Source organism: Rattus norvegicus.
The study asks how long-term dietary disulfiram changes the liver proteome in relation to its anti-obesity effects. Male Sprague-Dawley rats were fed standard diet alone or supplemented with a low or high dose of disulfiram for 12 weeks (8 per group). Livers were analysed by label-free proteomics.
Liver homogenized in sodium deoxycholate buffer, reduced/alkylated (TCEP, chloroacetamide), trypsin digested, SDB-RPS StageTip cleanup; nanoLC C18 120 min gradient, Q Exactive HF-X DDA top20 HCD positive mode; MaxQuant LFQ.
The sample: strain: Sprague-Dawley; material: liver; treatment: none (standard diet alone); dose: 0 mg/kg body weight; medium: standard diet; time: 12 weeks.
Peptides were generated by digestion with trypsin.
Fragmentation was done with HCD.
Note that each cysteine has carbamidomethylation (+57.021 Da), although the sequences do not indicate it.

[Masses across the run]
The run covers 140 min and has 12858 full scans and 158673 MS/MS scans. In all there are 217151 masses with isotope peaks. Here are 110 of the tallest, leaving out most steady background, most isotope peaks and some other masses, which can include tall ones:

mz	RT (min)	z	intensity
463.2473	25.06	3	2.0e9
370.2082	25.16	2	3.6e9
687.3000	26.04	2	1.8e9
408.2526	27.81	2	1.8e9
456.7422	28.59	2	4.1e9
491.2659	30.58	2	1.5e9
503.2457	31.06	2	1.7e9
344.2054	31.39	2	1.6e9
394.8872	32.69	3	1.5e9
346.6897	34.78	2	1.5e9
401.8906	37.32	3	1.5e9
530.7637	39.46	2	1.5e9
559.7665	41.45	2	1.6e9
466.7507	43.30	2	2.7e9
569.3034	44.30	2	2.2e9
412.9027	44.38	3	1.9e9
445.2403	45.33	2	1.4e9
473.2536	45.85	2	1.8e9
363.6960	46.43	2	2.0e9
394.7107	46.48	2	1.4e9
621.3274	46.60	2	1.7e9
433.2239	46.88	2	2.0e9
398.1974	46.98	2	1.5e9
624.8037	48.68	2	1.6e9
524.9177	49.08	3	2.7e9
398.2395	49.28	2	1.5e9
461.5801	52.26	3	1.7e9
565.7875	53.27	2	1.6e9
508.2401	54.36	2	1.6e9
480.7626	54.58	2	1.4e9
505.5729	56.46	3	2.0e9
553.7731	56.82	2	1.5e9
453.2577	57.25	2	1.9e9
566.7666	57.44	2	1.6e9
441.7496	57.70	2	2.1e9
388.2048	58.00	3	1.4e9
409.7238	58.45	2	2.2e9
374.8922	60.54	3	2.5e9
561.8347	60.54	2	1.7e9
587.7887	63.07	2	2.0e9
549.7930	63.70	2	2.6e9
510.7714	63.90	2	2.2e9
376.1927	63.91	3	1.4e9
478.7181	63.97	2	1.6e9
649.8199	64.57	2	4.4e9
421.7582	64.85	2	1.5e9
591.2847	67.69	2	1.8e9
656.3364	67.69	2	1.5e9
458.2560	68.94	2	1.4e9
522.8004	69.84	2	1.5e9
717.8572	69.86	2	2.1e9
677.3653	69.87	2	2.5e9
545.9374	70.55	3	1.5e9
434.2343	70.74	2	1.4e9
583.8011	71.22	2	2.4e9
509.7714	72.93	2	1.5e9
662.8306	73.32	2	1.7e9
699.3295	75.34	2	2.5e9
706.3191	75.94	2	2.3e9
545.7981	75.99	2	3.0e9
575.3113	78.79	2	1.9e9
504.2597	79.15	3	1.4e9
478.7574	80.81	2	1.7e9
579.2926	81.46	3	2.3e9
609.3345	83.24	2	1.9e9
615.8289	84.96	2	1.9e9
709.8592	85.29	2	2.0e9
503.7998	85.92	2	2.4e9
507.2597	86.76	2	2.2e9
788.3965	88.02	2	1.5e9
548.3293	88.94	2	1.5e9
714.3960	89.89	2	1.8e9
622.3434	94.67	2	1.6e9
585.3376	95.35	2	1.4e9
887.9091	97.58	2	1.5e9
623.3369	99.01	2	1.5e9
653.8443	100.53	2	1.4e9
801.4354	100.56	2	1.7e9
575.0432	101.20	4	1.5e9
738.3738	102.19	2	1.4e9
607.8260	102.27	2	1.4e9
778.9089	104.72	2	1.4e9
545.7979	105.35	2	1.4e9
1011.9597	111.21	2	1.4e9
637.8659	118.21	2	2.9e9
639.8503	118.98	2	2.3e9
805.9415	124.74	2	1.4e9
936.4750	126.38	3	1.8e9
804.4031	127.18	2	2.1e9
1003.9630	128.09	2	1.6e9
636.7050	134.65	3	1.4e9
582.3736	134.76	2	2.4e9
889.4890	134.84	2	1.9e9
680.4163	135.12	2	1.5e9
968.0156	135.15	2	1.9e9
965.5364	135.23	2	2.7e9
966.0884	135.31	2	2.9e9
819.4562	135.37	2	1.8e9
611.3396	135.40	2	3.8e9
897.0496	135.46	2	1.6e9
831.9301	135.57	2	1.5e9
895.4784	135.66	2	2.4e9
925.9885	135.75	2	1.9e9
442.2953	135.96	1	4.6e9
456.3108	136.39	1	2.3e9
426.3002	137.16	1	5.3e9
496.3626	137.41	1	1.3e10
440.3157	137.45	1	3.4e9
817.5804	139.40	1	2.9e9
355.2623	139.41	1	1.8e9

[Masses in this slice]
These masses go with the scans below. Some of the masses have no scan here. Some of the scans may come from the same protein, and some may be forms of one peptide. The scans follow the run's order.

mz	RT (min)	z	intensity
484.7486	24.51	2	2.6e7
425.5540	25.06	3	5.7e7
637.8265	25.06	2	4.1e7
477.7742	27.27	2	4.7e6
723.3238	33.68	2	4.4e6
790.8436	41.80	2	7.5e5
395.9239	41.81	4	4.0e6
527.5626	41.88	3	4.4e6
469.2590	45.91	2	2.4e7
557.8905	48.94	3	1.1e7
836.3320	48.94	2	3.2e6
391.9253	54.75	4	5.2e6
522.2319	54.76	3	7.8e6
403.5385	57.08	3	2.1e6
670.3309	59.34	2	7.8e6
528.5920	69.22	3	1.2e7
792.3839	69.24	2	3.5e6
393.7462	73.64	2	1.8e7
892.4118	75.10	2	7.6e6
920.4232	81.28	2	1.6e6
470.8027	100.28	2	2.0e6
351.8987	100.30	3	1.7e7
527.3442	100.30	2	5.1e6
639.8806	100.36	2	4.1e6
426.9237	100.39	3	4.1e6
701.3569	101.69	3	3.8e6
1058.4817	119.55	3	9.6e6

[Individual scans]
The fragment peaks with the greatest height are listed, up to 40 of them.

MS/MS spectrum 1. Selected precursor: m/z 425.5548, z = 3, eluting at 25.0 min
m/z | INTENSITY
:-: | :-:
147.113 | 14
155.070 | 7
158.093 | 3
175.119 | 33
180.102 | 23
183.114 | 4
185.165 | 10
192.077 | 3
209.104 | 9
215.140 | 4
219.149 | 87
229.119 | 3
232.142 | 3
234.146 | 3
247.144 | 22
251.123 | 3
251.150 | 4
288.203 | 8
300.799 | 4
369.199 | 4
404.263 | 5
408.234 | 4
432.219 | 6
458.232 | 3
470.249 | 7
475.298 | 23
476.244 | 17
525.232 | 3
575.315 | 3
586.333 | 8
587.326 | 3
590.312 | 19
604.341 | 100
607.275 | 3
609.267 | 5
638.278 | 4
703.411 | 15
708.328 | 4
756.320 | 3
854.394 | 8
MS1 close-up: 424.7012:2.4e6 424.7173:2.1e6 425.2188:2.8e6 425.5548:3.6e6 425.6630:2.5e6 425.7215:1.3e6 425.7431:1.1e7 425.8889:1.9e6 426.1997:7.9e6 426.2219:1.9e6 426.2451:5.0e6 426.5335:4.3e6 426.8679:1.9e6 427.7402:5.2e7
Suggested sequence: VIAHSQYQNSK (very likely, 90%)
From: 5-formyltetrahydrofolate cyclo-ligase (Mthfs, A6I201)
Fragment assignments: 147.113 = y1; 185.165 = a2; 234.146 = y2; 458.232 = y4-H2O; 476.244 = y4; 854.394 = y7

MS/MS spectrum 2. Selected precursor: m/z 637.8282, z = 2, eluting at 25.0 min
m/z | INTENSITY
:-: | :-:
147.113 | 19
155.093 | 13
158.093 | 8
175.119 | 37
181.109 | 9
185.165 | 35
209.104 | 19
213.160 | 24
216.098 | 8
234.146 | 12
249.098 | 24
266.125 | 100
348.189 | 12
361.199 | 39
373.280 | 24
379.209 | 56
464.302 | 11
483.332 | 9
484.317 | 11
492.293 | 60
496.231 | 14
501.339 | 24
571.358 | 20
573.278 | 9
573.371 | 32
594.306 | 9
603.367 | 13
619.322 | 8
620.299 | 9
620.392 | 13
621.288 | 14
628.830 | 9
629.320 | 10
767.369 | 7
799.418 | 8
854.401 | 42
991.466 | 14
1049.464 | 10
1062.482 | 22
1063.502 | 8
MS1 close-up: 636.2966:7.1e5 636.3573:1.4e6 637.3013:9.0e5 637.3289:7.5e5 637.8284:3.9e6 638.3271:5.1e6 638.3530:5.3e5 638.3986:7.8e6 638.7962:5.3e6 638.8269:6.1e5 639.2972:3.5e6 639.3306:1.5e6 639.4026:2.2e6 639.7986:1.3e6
Same neutral mass as scan 1, in a different charge state and at about the same time. The peaks in common include scan 1's y1, y2 and y7.
Suggested sequence: VIAHSQYQNSK (near certain, 99%)
From: 5-formyltetrahydrofolate cyclo-ligase (Mthfs, A6I201)
Fragment assignments: 147.113 = y1; 185.165 = a2; 213.160 = b2; 234.146 = y2; 348.189 = y3; 496.231 = y8++; 619.322 = b6-NH3; 621.288 = y5-H2O; 628.830 = parent-H2O++; 629.320 = parent-NH3++; 767.369 = y6; 799.418 = b7; 854.401 = y7; 991.466 = y8; 1062.482 = y9

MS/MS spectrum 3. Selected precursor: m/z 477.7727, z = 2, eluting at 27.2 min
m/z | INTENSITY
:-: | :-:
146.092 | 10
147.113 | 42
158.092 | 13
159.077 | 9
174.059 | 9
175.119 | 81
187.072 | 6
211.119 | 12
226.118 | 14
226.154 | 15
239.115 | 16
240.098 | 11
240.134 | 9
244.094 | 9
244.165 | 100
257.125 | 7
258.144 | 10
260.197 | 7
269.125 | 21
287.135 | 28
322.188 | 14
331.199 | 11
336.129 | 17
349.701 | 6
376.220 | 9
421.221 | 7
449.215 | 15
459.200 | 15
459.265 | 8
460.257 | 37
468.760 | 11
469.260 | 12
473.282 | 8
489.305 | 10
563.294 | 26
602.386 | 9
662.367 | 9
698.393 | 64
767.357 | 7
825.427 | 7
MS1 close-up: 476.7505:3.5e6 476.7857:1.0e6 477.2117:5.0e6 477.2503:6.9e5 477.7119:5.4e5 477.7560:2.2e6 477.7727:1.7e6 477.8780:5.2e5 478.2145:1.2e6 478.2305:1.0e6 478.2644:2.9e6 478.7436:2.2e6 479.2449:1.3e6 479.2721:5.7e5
Suggested sequence: QSHLLTQK (near certain, 98%)
From: 5-formyltetrahydrofolate cyclo-ligase (Mthfs, A6I201)
Fragment assignments: 147.113 = y1; 258.144 = y2-NH3; 336.129 = b3-NH3; 376.220 = y3; 449.215 = b4-NH3; 468.760 = parent-H2O++; 469.260 = parent-NH3++; 489.305 = y4; 602.386 = y5; 662.367 = b6-H2O

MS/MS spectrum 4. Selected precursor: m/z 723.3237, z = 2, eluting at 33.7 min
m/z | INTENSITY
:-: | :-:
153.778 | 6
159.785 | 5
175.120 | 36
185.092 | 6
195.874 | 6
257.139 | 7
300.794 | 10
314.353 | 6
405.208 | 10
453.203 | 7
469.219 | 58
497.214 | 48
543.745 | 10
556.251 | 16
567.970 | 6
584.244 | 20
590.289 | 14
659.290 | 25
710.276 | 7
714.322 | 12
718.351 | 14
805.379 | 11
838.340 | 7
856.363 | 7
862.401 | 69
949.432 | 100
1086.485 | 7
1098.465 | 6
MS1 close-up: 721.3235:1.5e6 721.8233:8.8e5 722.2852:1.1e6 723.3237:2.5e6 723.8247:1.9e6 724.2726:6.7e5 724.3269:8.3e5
Suggested sequence: [-17.0265]-QTFHSGSQGQTER (near certain, 99%)
From: a variant or close relative of Sialate O-acetylesterase (Siae, P82450)
Fragment assignments: 175.120 = y1; 185.092 = a2; 405.208 = y3; 469.219 = a4; 497.214 = b4; 543.745 = y10++; 556.251 = a5; 584.244 = b5; 590.289 = y5; 659.290 = y12-NH3++; 714.322 = parent-H2O++; 718.351 = y6; 805.379 = y7; 838.340 = b8-H2O; 856.363 = b8; 862.401 = y8; 949.432 = y9; 1086.485 = y10

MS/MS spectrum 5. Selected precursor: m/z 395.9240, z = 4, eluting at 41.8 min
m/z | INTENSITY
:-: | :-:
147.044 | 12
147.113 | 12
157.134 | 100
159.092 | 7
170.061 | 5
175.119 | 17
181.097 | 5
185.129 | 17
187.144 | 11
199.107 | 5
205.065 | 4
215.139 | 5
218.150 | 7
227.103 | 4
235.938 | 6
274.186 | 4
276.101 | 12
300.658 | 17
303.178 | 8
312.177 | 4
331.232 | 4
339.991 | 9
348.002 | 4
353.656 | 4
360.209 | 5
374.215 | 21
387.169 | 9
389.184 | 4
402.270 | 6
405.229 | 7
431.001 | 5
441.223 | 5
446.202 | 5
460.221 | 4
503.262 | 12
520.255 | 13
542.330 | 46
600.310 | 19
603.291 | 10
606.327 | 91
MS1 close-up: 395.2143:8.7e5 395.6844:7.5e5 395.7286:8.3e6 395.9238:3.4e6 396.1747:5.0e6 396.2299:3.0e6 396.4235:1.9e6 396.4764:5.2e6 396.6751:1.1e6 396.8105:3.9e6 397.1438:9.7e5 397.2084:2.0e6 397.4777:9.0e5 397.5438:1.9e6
Suggested sequence: YQFHSNHM[+15.9949]DMVR (very likely, 90%)
From: 5-formyltetrahydrofolate cyclo-ligase (Mthfs, A6I201)
Fragment assignments: 175.119 = y1; 274.186 = y2; 405.229 = y3; 520.255 = y4; 603.291 = y5-CH4SO

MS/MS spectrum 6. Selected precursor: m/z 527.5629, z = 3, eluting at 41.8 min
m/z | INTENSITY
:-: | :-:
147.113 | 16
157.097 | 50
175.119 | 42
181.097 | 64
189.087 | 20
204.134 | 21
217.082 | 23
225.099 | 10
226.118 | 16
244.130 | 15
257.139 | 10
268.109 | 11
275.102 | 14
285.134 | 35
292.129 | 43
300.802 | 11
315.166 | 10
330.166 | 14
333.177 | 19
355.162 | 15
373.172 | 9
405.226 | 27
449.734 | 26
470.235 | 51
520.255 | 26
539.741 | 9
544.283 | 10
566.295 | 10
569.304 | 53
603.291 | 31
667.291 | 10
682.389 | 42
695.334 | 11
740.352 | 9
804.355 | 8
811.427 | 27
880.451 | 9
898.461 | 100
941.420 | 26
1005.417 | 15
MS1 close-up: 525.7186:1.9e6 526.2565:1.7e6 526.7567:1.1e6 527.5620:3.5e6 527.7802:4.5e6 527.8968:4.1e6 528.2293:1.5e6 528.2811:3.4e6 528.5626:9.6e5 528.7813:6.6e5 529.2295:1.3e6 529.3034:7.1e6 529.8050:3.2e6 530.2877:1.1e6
Same neutral mass as scan 5, in a different charge state and at about the same time. Recurring here: scan 5's y1, y3 and y4.
Suggested sequence: YQFHSNHM[+15.9949]DMVR (near certain, 99%)
From: 5-formyltetrahydrofolate cyclo-ligase (Mthfs, A6I201)
Fragment assignments: 175.119 = y1; 275.102 = b2-NH3; 292.129 = b2; 405.226 = y3; 520.255 = y4; 603.291 = y5-CH4SO; 667.291 = y5; 740.352 = y6-CH4SO; 804.355 = y6; 941.420 = y8-CH4SO; 1005.417 = y8
Probably mixed in: GVSEIVHEGK/2 at m/z 527.78, with 147.113 = y1; 157.097 = b2; 204.134 = y2; 244.130 = b3; 333.177 = y3; 373.172 = b4; 470.235 = y4; 569.304 = y5; 682.389 = y6; 811.427 = y7; 898.461 = y8

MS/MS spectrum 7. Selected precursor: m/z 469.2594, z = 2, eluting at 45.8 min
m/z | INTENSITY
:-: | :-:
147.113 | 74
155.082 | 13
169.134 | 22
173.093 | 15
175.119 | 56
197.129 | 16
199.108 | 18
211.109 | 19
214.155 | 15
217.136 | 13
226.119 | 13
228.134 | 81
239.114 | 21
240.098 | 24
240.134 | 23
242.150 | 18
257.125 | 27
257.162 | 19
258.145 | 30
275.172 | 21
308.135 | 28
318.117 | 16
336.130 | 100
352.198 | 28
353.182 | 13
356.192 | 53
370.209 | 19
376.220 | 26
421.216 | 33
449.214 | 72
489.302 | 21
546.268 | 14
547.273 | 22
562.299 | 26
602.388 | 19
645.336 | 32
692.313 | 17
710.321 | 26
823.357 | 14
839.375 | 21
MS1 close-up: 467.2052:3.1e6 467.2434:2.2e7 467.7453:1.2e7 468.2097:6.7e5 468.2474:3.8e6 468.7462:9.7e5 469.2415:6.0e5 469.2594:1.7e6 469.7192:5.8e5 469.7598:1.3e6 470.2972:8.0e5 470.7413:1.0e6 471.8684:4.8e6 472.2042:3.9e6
Relative to scan 3, this peptide measures about 17.03 Da lighter. Shared peaks include that scan's y1, y3, y4 and y5.
Suggested sequence: [-17.0265]-QSHLLTQK (near certain, 99%)
From: 5-formyltetrahydrofolate cyclo-ligase (Mthfs, A6I201)
Fragment assignments: 147.113 = y1; 257.162 = y2-H2O; 258.145 = y2-NH3; 275.172 = y2; 308.135 = a3; 318.117 = b3-H2O; 336.130 = b3; 376.220 = y3; 449.214 = b4; 489.302 = y4; 562.299 = b5; 602.388 = y5; 645.336 = b6-H2O

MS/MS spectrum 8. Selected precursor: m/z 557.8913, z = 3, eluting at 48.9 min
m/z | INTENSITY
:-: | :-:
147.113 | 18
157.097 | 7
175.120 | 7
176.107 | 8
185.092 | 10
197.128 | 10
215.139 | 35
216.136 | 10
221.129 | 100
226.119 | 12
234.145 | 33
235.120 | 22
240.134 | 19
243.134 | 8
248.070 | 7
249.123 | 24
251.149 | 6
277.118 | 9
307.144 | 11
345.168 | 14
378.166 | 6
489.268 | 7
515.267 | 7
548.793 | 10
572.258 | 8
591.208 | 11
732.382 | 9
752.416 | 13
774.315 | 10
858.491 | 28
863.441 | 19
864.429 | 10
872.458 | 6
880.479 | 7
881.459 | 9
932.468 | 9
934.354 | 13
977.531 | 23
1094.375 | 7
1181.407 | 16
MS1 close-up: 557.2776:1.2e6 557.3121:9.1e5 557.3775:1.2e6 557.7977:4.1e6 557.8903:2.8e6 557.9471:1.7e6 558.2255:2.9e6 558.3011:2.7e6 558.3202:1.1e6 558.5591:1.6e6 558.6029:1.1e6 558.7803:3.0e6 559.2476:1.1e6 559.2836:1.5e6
Suggested sequence: TFEISCCSDHQCK (near certain, 99%)
From: Sialate O-acetylesterase (Siae, P82450)
Fragment assignments: 147.113 = y1; 221.129 = a2; 249.123 = b2; 307.144 = y2; 378.166 = b3; 572.258 = y4; 591.208 = y9++; 774.315 = y6; 934.354 = y7; 1094.375 = y8; 1181.407 = y9

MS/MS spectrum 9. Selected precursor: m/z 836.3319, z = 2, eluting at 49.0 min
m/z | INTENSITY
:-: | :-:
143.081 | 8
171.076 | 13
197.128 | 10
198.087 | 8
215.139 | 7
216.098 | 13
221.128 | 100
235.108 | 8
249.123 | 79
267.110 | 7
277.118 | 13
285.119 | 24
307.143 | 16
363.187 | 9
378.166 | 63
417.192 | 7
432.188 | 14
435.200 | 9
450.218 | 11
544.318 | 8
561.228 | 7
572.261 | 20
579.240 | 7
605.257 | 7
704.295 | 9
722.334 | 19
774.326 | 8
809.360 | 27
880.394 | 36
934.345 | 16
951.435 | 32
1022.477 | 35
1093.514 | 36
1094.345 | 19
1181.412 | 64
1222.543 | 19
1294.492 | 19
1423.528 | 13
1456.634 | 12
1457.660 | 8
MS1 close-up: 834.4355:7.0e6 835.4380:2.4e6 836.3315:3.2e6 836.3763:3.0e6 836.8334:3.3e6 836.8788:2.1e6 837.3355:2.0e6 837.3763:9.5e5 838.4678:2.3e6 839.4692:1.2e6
The same neutral mass as scan 8, at another charge and at about the same time. Recurring here: scan 8's b2, b3, y2, y4, y6, y7 and y9.
Suggested sequence: TFEISCCSDHQCK (near certain, 99%)
From: Sialate O-acetylesterase (Siae, P82450)
Fragment assignments: 221.128 = a2; 249.123 = b2; 277.118 = internal FE; 307.143 = y2; 378.166 = b3; 417.192 = y3-H2O; 435.200 = y3; 572.261 = y4; 774.326 = y6; 934.345 = y7; 1181.412 = y9; 1294.492 = y10; 1423.528 = y11

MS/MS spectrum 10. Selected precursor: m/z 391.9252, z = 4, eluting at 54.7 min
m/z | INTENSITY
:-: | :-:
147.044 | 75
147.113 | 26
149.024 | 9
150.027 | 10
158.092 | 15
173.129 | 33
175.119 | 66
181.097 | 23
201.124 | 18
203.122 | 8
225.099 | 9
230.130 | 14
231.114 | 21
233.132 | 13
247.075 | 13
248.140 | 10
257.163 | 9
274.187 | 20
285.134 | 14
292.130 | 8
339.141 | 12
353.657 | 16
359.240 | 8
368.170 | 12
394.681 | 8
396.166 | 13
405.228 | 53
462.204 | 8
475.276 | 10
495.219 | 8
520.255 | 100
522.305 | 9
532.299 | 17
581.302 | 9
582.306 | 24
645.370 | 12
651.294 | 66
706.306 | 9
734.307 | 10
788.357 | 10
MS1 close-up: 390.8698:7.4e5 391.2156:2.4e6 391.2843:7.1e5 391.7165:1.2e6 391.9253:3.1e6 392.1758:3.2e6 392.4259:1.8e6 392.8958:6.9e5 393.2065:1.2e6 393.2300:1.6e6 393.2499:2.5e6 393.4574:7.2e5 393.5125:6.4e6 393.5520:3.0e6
Compared with scan 6, the neutral mass is about 16.00 Da lighter. Recurring here: scan 6's b2, y1, y3 and y4. Moved by the same mass: that scan's y5 to 651.294, y6 to 788.357.
Suggested sequence: YQFHSNHMDMVR (near certain, 99%)
From: 5-formyltetrahydrofolate cyclo-ligase (Mthfs, A6I201)
Fragment assignments: 158.092 = y1-NH3; 175.119 = y1; 203.122 = y3++; 225.099 = internal HS; 247.075 = internal MD; 257.163 = y2-NH3; 274.187 = y2; 285.134 = internal FH; 292.130 = b2; 339.141 = internal HSN; 394.681 = y6++; 405.228 = y3; 495.219 = y8++; 520.255 = y4; 651.294 = y5; 788.357 = y6

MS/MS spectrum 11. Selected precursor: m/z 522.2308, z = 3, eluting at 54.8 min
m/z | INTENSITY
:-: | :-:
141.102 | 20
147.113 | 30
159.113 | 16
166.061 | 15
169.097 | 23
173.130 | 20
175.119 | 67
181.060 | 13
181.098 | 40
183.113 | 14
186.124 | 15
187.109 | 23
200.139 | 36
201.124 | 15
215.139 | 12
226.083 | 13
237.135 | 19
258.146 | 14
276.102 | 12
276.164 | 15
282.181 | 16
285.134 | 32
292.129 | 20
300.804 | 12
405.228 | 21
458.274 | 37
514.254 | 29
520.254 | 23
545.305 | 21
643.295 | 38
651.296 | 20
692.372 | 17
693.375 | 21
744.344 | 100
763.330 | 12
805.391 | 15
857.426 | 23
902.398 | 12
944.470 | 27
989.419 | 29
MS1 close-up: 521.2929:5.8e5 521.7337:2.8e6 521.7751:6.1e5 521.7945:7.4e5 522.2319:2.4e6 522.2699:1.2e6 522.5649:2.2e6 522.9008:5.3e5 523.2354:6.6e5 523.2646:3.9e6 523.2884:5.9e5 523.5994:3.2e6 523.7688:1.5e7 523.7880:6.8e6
Same neutral mass as scan 10, at another charge and at about the same time. Shared peaks include scan 10's b2, y1, y3, y4 and y5.
Suggested sequence: YQFHSNHMDMVR (near certain, 99%)
From: 5-formyltetrahydrofolate cyclo-ligase (Mthfs, A6I201)
Fragment assignments: 175.119 = y1; 292.129 = b2; 405.228 = y3; 520.254 = y4; 651.296 = y5; 902.398 = y7

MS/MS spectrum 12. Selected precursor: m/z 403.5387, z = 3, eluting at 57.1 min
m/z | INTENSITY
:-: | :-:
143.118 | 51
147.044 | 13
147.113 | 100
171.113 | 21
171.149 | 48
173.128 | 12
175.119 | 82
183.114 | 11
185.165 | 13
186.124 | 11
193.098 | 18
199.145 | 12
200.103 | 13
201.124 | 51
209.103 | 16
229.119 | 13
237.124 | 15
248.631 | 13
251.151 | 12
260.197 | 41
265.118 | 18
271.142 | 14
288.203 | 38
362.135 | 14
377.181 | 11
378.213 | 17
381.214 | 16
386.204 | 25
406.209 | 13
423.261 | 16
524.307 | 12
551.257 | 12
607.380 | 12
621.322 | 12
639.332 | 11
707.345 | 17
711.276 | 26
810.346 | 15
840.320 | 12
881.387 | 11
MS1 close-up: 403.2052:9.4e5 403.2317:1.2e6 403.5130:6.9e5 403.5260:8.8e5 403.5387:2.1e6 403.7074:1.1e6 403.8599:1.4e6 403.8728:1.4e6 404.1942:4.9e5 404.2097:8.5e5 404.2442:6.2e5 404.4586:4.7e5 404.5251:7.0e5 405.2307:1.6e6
Suggested sequence: GKGYYDTYLK as its M+1 isotope (near certain, 99%)
From: 5-formyltetrahydrofolate cyclo-ligase (Mthfs, A6I201)
Fragment assignments: 147.113 = y1; 186.124 = b2; 260.197 = y2; 378.213 = a4; 406.209 = b4; 423.261 = y3; 524.307 = y4; 551.257 = b5-H2O; 621.322 = y5-H2O; 639.332 = y5

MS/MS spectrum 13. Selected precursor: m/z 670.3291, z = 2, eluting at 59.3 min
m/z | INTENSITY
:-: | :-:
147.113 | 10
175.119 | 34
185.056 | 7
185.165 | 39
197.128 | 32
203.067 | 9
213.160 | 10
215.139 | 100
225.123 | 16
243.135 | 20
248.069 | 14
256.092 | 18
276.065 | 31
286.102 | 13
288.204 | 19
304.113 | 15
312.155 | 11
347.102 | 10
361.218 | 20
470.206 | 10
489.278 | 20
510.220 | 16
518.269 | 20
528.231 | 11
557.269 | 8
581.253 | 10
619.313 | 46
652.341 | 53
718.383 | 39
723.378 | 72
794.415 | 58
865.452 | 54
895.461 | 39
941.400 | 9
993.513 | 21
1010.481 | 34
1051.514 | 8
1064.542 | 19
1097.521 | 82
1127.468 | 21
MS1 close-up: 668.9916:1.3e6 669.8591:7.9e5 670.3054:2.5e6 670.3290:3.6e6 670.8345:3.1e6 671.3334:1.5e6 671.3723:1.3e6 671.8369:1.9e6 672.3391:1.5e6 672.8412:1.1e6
Suggested sequence: ELSDTAAYQSVR (near certain, 99%)
From: Sialate O-acetylesterase (Siae, P82450)
Fragment assignments: 175.119 = y1; 185.056 = internal SD-H2O; 203.067 = internal SD; 215.139 = a2; 225.123 = b2-H2O; 243.135 = b2; 286.102 = internal SDT-H2O; 304.113 = internal SDT; 312.155 = b3-H2O; 361.218 = y3; 489.278 = y4; 528.231 = b5-H2O; 652.341 = y5; 723.378 = y6; 794.415 = y7; 895.461 = y8; 1010.481 = y9; 1097.521 = y10

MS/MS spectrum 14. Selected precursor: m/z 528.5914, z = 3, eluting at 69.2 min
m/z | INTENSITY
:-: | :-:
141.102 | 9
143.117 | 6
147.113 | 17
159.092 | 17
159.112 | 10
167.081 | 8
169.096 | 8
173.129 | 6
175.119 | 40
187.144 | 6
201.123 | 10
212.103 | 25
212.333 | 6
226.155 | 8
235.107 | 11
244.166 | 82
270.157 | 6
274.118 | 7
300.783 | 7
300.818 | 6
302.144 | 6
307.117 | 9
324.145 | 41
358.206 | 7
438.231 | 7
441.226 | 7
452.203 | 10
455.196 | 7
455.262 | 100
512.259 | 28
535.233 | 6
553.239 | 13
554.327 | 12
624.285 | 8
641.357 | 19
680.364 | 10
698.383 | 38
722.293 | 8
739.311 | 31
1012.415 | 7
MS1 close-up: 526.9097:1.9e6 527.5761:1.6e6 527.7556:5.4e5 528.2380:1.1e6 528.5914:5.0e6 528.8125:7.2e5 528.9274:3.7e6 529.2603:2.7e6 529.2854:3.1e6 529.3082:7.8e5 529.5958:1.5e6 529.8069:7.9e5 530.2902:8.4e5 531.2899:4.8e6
Suggested sequence: WHQTADFGSVPNPK (near certain, 99%)
From: Sialate O-acetylesterase (Siae, P82450)
Fragment assignments: 147.113 = y1; 159.092 = Imm-W; 212.103 = internal PN; 226.155 = y2-H2O; 244.166 = y2; 324.145 = b2; 358.206 = y3; 438.231 = y4-NH3; 452.203 = b3; 455.262 = y4; 535.233 = b4-H2O; 554.327 = y5; 624.285 = b5; 641.357 = y6; 680.364 = y7-H2O; 698.383 = y7; 722.293 = b6-NH3; 739.311 = b6; 1012.415 = b9-H2O

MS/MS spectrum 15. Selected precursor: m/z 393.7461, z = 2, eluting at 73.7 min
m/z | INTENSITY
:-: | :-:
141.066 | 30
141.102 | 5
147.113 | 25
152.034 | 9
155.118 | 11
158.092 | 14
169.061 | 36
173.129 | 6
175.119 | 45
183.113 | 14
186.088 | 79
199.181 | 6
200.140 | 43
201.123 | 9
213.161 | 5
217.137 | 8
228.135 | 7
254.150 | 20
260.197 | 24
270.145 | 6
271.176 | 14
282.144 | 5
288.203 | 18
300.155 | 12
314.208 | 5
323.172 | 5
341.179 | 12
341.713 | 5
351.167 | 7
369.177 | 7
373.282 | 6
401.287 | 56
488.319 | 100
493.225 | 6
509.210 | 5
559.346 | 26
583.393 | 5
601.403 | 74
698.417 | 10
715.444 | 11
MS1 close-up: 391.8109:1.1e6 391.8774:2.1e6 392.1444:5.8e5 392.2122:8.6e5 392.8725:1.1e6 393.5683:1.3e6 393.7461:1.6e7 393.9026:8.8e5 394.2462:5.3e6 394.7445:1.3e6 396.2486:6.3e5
Suggested sequence: ANLSLLR (near certain, 98%)
From: Splicing factor proline and glutamine rich (Sfpq, A0ABZ3NND6)
Fragment assignments: 158.092 = a2; 169.061 = b2-NH3; 173.129 = internal LS-CO; 175.119 = y1; 183.113 = internal LS-H2O; 186.088 = b2; 200.140 = internal NL-CO; 201.123 = internal LS; 228.135 = internal NL; 271.176 = a3; 282.144 = b3-NH3; 288.203 = y2; 314.208 = internal LSL; 369.177 = b4-NH3; 401.287 = y3; 488.319 = y4; 583.393 = y5-H2O; 601.403 = y5; 698.417 = y6-NH3; 715.444 = y6

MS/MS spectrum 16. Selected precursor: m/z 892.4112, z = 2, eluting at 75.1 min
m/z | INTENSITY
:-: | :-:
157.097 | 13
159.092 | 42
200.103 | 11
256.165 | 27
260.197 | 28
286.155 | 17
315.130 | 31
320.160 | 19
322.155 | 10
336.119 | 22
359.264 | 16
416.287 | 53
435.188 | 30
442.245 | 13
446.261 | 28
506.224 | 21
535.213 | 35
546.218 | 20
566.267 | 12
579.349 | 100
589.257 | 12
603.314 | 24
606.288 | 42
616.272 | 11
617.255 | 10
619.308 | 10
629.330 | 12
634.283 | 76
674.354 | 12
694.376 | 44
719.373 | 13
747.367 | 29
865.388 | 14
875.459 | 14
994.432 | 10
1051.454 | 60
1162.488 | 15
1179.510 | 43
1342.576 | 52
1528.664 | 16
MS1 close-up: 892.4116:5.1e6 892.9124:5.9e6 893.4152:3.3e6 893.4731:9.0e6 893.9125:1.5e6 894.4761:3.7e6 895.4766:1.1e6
Suggested sequence: GVVWYQGENNANYNR (near certain, 99%)
From: Sialate O-acetylesterase (Siae, P82450)
Fragment assignments: 157.097 = b2; 159.092 = Imm-W; 256.165 = b3; 315.130 = internal QGE; 442.245 = b4; 566.267 = y4; 865.388 = y7; 994.432 = y8; 1051.454 = y9; 1162.488 = y10-NH3; 1179.510 = y10; 1342.576 = y11; 1528.664 = y12

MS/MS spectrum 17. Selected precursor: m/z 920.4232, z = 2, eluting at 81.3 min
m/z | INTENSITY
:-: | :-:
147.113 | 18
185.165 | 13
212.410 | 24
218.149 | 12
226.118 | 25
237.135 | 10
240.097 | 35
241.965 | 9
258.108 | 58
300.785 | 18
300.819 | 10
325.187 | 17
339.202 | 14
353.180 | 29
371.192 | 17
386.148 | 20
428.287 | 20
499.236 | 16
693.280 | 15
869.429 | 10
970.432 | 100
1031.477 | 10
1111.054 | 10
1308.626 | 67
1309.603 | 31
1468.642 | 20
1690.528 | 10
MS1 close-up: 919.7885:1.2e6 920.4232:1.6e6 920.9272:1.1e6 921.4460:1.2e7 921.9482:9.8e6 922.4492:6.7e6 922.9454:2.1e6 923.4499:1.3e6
Suggested sequence: EQICPQIPVDEHDMK as its M+1 isotope (very likely, 90%)
From: 5-formyltetrahydrofolate cyclo-ligase (Mthfs, A6I201)
Fragment assignments: 147.113 = y1; 226.118 = internal PQ; 240.097 = b2-H2O; 258.108 = b2; 339.202 = internal PQI; 353.180 = b3-H2O; 371.192 = b3; 386.148 = internal CPQ; 499.236 = internal QICP; 693.280 = internal PVDEHD; 869.429 = b7; 970.432 = y8; 1308.626 = y11; 1309.603 = b11; 1468.642 = y12

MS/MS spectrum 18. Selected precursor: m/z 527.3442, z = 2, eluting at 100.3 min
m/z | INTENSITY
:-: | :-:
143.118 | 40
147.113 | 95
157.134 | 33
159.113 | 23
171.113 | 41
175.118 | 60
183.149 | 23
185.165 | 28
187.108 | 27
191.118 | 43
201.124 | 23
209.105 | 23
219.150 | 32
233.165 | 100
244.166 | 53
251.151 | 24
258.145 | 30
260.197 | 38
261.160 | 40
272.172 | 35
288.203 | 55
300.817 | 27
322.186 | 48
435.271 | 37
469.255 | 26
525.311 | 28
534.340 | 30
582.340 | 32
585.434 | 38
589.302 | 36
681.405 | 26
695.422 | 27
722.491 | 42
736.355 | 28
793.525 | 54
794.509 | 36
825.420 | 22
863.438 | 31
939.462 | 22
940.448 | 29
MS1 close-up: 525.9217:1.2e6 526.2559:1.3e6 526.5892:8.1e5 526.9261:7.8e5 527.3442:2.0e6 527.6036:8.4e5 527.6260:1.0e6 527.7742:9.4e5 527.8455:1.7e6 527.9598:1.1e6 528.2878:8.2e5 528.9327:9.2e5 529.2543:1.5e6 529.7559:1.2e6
Suggested sequence: IFAHLIVLK (near certain, 99%)
From: Alpha-1-acid glycoprotein (Orm1, P02764)
Fragment assignments: 147.113 = y1; 233.165 = a2; 260.197 = y2; 261.160 = b2; 322.186 = internal AHL; 435.271 = internal AHLI; 469.255 = b4; 582.340 = b5; 585.434 = y5; 695.422 = b6; 722.491 = y6; 793.525 = y7

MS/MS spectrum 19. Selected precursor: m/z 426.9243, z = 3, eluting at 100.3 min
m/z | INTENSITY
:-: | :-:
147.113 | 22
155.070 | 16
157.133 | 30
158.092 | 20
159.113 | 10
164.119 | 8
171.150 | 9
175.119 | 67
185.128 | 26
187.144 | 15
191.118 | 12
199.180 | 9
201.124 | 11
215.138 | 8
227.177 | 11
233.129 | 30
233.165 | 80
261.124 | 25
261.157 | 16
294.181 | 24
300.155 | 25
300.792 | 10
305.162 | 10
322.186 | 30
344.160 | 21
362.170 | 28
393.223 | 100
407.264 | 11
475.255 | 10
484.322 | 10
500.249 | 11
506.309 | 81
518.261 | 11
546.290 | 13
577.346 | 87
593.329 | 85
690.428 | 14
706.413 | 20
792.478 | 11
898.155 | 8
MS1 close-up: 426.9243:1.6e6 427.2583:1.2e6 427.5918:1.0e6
Suggested sequence: VKPYTLALAFR (near certain, 99%)
From: 5-formyltetrahydrofolate cyclo-ligase (Mthfs, A6I201)
Fragment assignments: 158.092 = y1-NH3; 175.119 = y1; 305.162 = y2-NH3; 322.186 = y2; 344.160 = internal PYT-H2O; 362.170 = internal PYT; 393.223 = y3; 475.255 = internal PYTL; 506.309 = y4; 546.290 = internal PYTLA; 577.346 = y5; 690.428 = y6

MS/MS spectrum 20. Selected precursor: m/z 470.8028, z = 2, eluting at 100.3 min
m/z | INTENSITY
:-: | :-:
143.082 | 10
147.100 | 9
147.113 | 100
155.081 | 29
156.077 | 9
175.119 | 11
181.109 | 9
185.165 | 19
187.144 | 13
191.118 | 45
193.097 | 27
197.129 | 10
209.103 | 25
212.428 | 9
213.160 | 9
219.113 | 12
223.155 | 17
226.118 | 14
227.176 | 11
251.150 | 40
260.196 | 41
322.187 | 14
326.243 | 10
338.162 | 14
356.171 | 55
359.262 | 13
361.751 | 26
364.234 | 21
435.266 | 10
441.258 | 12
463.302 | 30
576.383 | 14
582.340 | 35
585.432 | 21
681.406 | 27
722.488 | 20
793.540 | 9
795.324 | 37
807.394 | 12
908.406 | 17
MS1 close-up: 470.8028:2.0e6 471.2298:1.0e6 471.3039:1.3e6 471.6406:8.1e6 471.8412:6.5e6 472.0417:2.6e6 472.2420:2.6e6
Relative to scan 18, the neutral mass is about 113.08 Da lighter. The two peak together, so the shorter may have broken off the longer in the ion source. The peaks in common include that scan's y1, y2, y5 and y6. Shifted by that mass: scan 18's b4 to 356.171 (b3 here), b6 to 582.340 (b5 here).
Suggested sequence: FAHLIVLK (near certain, 99%)
From: Alpha-1-acid glycoprotein (Orm1, P02764)
Fragment assignments: 147.113 = y1; 181.109 = internal AH-CO; 185.165 = internal IV-CO; 191.118 = a2; 209.103 = internal AH; 213.160 = internal IV; 219.113 = b2; 223.155 = internal HL-CO; 227.176 = internal LI; 251.150 = internal HL; 260.196 = y2; 322.187 = internal AHL; 326.243 = internal LIV; 338.162 = b3-H2O; 356.171 = b3; 359.262 = y3; 361.751 = y6++; 364.234 = internal HLI; 463.302 = internal HLIV; 582.340 = b5; 585.432 = y5; 681.406 = b6; 722.488 = y6

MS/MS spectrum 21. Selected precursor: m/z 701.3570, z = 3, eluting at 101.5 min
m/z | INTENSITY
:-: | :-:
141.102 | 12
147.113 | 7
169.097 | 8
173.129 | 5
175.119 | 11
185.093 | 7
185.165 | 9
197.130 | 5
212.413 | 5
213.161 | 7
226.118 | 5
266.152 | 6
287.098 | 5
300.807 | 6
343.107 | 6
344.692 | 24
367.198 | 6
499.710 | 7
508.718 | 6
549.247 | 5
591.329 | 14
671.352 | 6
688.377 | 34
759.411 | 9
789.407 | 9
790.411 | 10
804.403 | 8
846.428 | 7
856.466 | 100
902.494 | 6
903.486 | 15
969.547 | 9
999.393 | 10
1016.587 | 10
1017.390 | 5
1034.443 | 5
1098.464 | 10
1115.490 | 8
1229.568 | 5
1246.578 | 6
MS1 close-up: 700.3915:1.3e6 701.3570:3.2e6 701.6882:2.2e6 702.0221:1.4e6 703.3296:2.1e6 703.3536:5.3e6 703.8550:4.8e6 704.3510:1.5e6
Suggested sequence: QCAVYHTSSVLPAPPFTAR (very likely, 90%)
From: Sialate O-acetylesterase (Siae, P82450)
Fragment assignments: 141.102 = internal PA-CO; 169.097 = internal PA; 175.119 = y1; 185.165 = internal VL-CO; 213.161 = internal VL; 266.152 = internal PAP; 343.107 = b3-NH3; 344.692 = y6++; 508.718 = b9-H2O++; 591.329 = y5; 671.352 = y6-NH3; 688.377 = y6; 759.411 = y7; 856.466 = y8; 969.547 = y9; 1017.390 = b9-NH3; 1034.443 = b9; 1115.490 = b10-H2O; 1229.568 = b11-NH3; 1246.578 = b11

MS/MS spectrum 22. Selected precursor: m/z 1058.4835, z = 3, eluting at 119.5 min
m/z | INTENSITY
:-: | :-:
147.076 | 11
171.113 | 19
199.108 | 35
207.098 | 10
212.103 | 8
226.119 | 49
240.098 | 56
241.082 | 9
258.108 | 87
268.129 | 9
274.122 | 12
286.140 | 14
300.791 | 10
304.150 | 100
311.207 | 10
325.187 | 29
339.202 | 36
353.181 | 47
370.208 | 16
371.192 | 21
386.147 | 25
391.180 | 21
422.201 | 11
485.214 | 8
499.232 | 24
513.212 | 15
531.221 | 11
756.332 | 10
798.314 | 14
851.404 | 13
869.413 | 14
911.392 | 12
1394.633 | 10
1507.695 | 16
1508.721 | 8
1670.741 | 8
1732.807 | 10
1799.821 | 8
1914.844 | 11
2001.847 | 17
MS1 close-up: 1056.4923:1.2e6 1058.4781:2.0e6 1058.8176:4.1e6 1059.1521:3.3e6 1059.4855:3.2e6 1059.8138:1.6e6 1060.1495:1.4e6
Suggested sequence: EQICPQIPVDEHDMKVDEVLYEDSPTS (very likely, 90%)
From: 5-formyltetrahydrofolate cyclo-ligase (Mthfs, A6I201)
Fragment assignments: 171.113 = internal PT-CO; 199.108 = internal PT; 207.098 = y2; 226.119 = internal PQ; 240.098 = b2-H2O; 241.082 = b2-NH3; 258.108 = b2; 274.122 = internal IC; 286.140 = y3-H2O; 304.150 = y3; 339.202 = internal PQI; 353.181 = b3-H2O; 371.192 = b3; 386.147 = internal CPQ; 391.180 = y4; 499.232 = internal QICP; 513.212 = b4-H2O; 531.221 = b4; 756.332 = b6; 798.314 = y7; 851.404 = b7-H2O; 869.413 = b7; 911.392 = y8

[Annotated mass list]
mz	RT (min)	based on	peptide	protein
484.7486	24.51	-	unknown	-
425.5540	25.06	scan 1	VIAHSQYQNSK	Mthfs
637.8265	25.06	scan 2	VIAHSQYQNSK	Mthfs
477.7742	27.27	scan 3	QSHLLTQK	Mthfs
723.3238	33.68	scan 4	[-17.0265]-QTFHSGSQGQTER	a variant or close relative of Siae
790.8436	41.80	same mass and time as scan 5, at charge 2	YQFHSNHM[+15.9949]DMVR	Mthfs
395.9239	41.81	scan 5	YQFHSNHM[+15.9949]DMVR	Mthfs
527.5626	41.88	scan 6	YQFHSNHM[+15.9949]DMVR	Mthfs
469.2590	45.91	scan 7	[-17.0265]-QSHLLTQK	Mthfs
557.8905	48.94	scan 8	TFEISCCSDHQCK	Siae
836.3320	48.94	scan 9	TFEISCCSDHQCK	Siae
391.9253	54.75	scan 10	YQFHSNHMDMVR	Mthfs
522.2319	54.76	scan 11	YQFHSNHMDMVR	Mthfs
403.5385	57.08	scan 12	GKGYYDTYLK as its M+1 isotope	Mthfs
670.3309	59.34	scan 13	ELSDTAAYQSVR	Siae
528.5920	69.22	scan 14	WHQTADFGSVPNPK	Siae
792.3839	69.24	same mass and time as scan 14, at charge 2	WHQTADFGSVPNPK	Siae
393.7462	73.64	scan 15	ANLSLLR	Sfpq
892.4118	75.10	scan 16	GVVWYQGENNANYNR	Siae
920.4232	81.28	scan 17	EQICPQIPVDEHDMK as its M+1 isotope	Mthfs
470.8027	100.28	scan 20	FAHLIVLK	Orm1
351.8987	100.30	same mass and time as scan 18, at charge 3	IFAHLIVLK	Orm1
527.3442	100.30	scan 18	IFAHLIVLK	Orm1
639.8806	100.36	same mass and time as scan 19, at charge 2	VKPYTLALAFR	Mthfs
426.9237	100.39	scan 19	VKPYTLALAFR	Mthfs
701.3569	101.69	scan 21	QCAVYHTSSVLPAPPFTAR	Siae
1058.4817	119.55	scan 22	EQICPQIPVDEHDMKVDEVLYEDSPTS	Mthfs

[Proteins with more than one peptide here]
- Scans 1, 2, 3, 5, 6, 7, 10, 11, 12, 17, 19 and 22: 7 peptides of 5-formyltetrahydrofolate cyclo-ligase (Mthfs, A6I201). These scans cover residues 32-50, 83-94, 149-158 and 166-203 of its 203 residues.
- Scans 4, 8, 9, 13, 14, 16 and 21: 6 peptides of Sialate O-acetylesterase (Siae, P82450) or of its close relatives.
- Scans 18 and 20: 2 peptides of Alpha-1-acid glycoprotein (Orm1, P02764). These scans cover residues 116-124 of its 205 residues.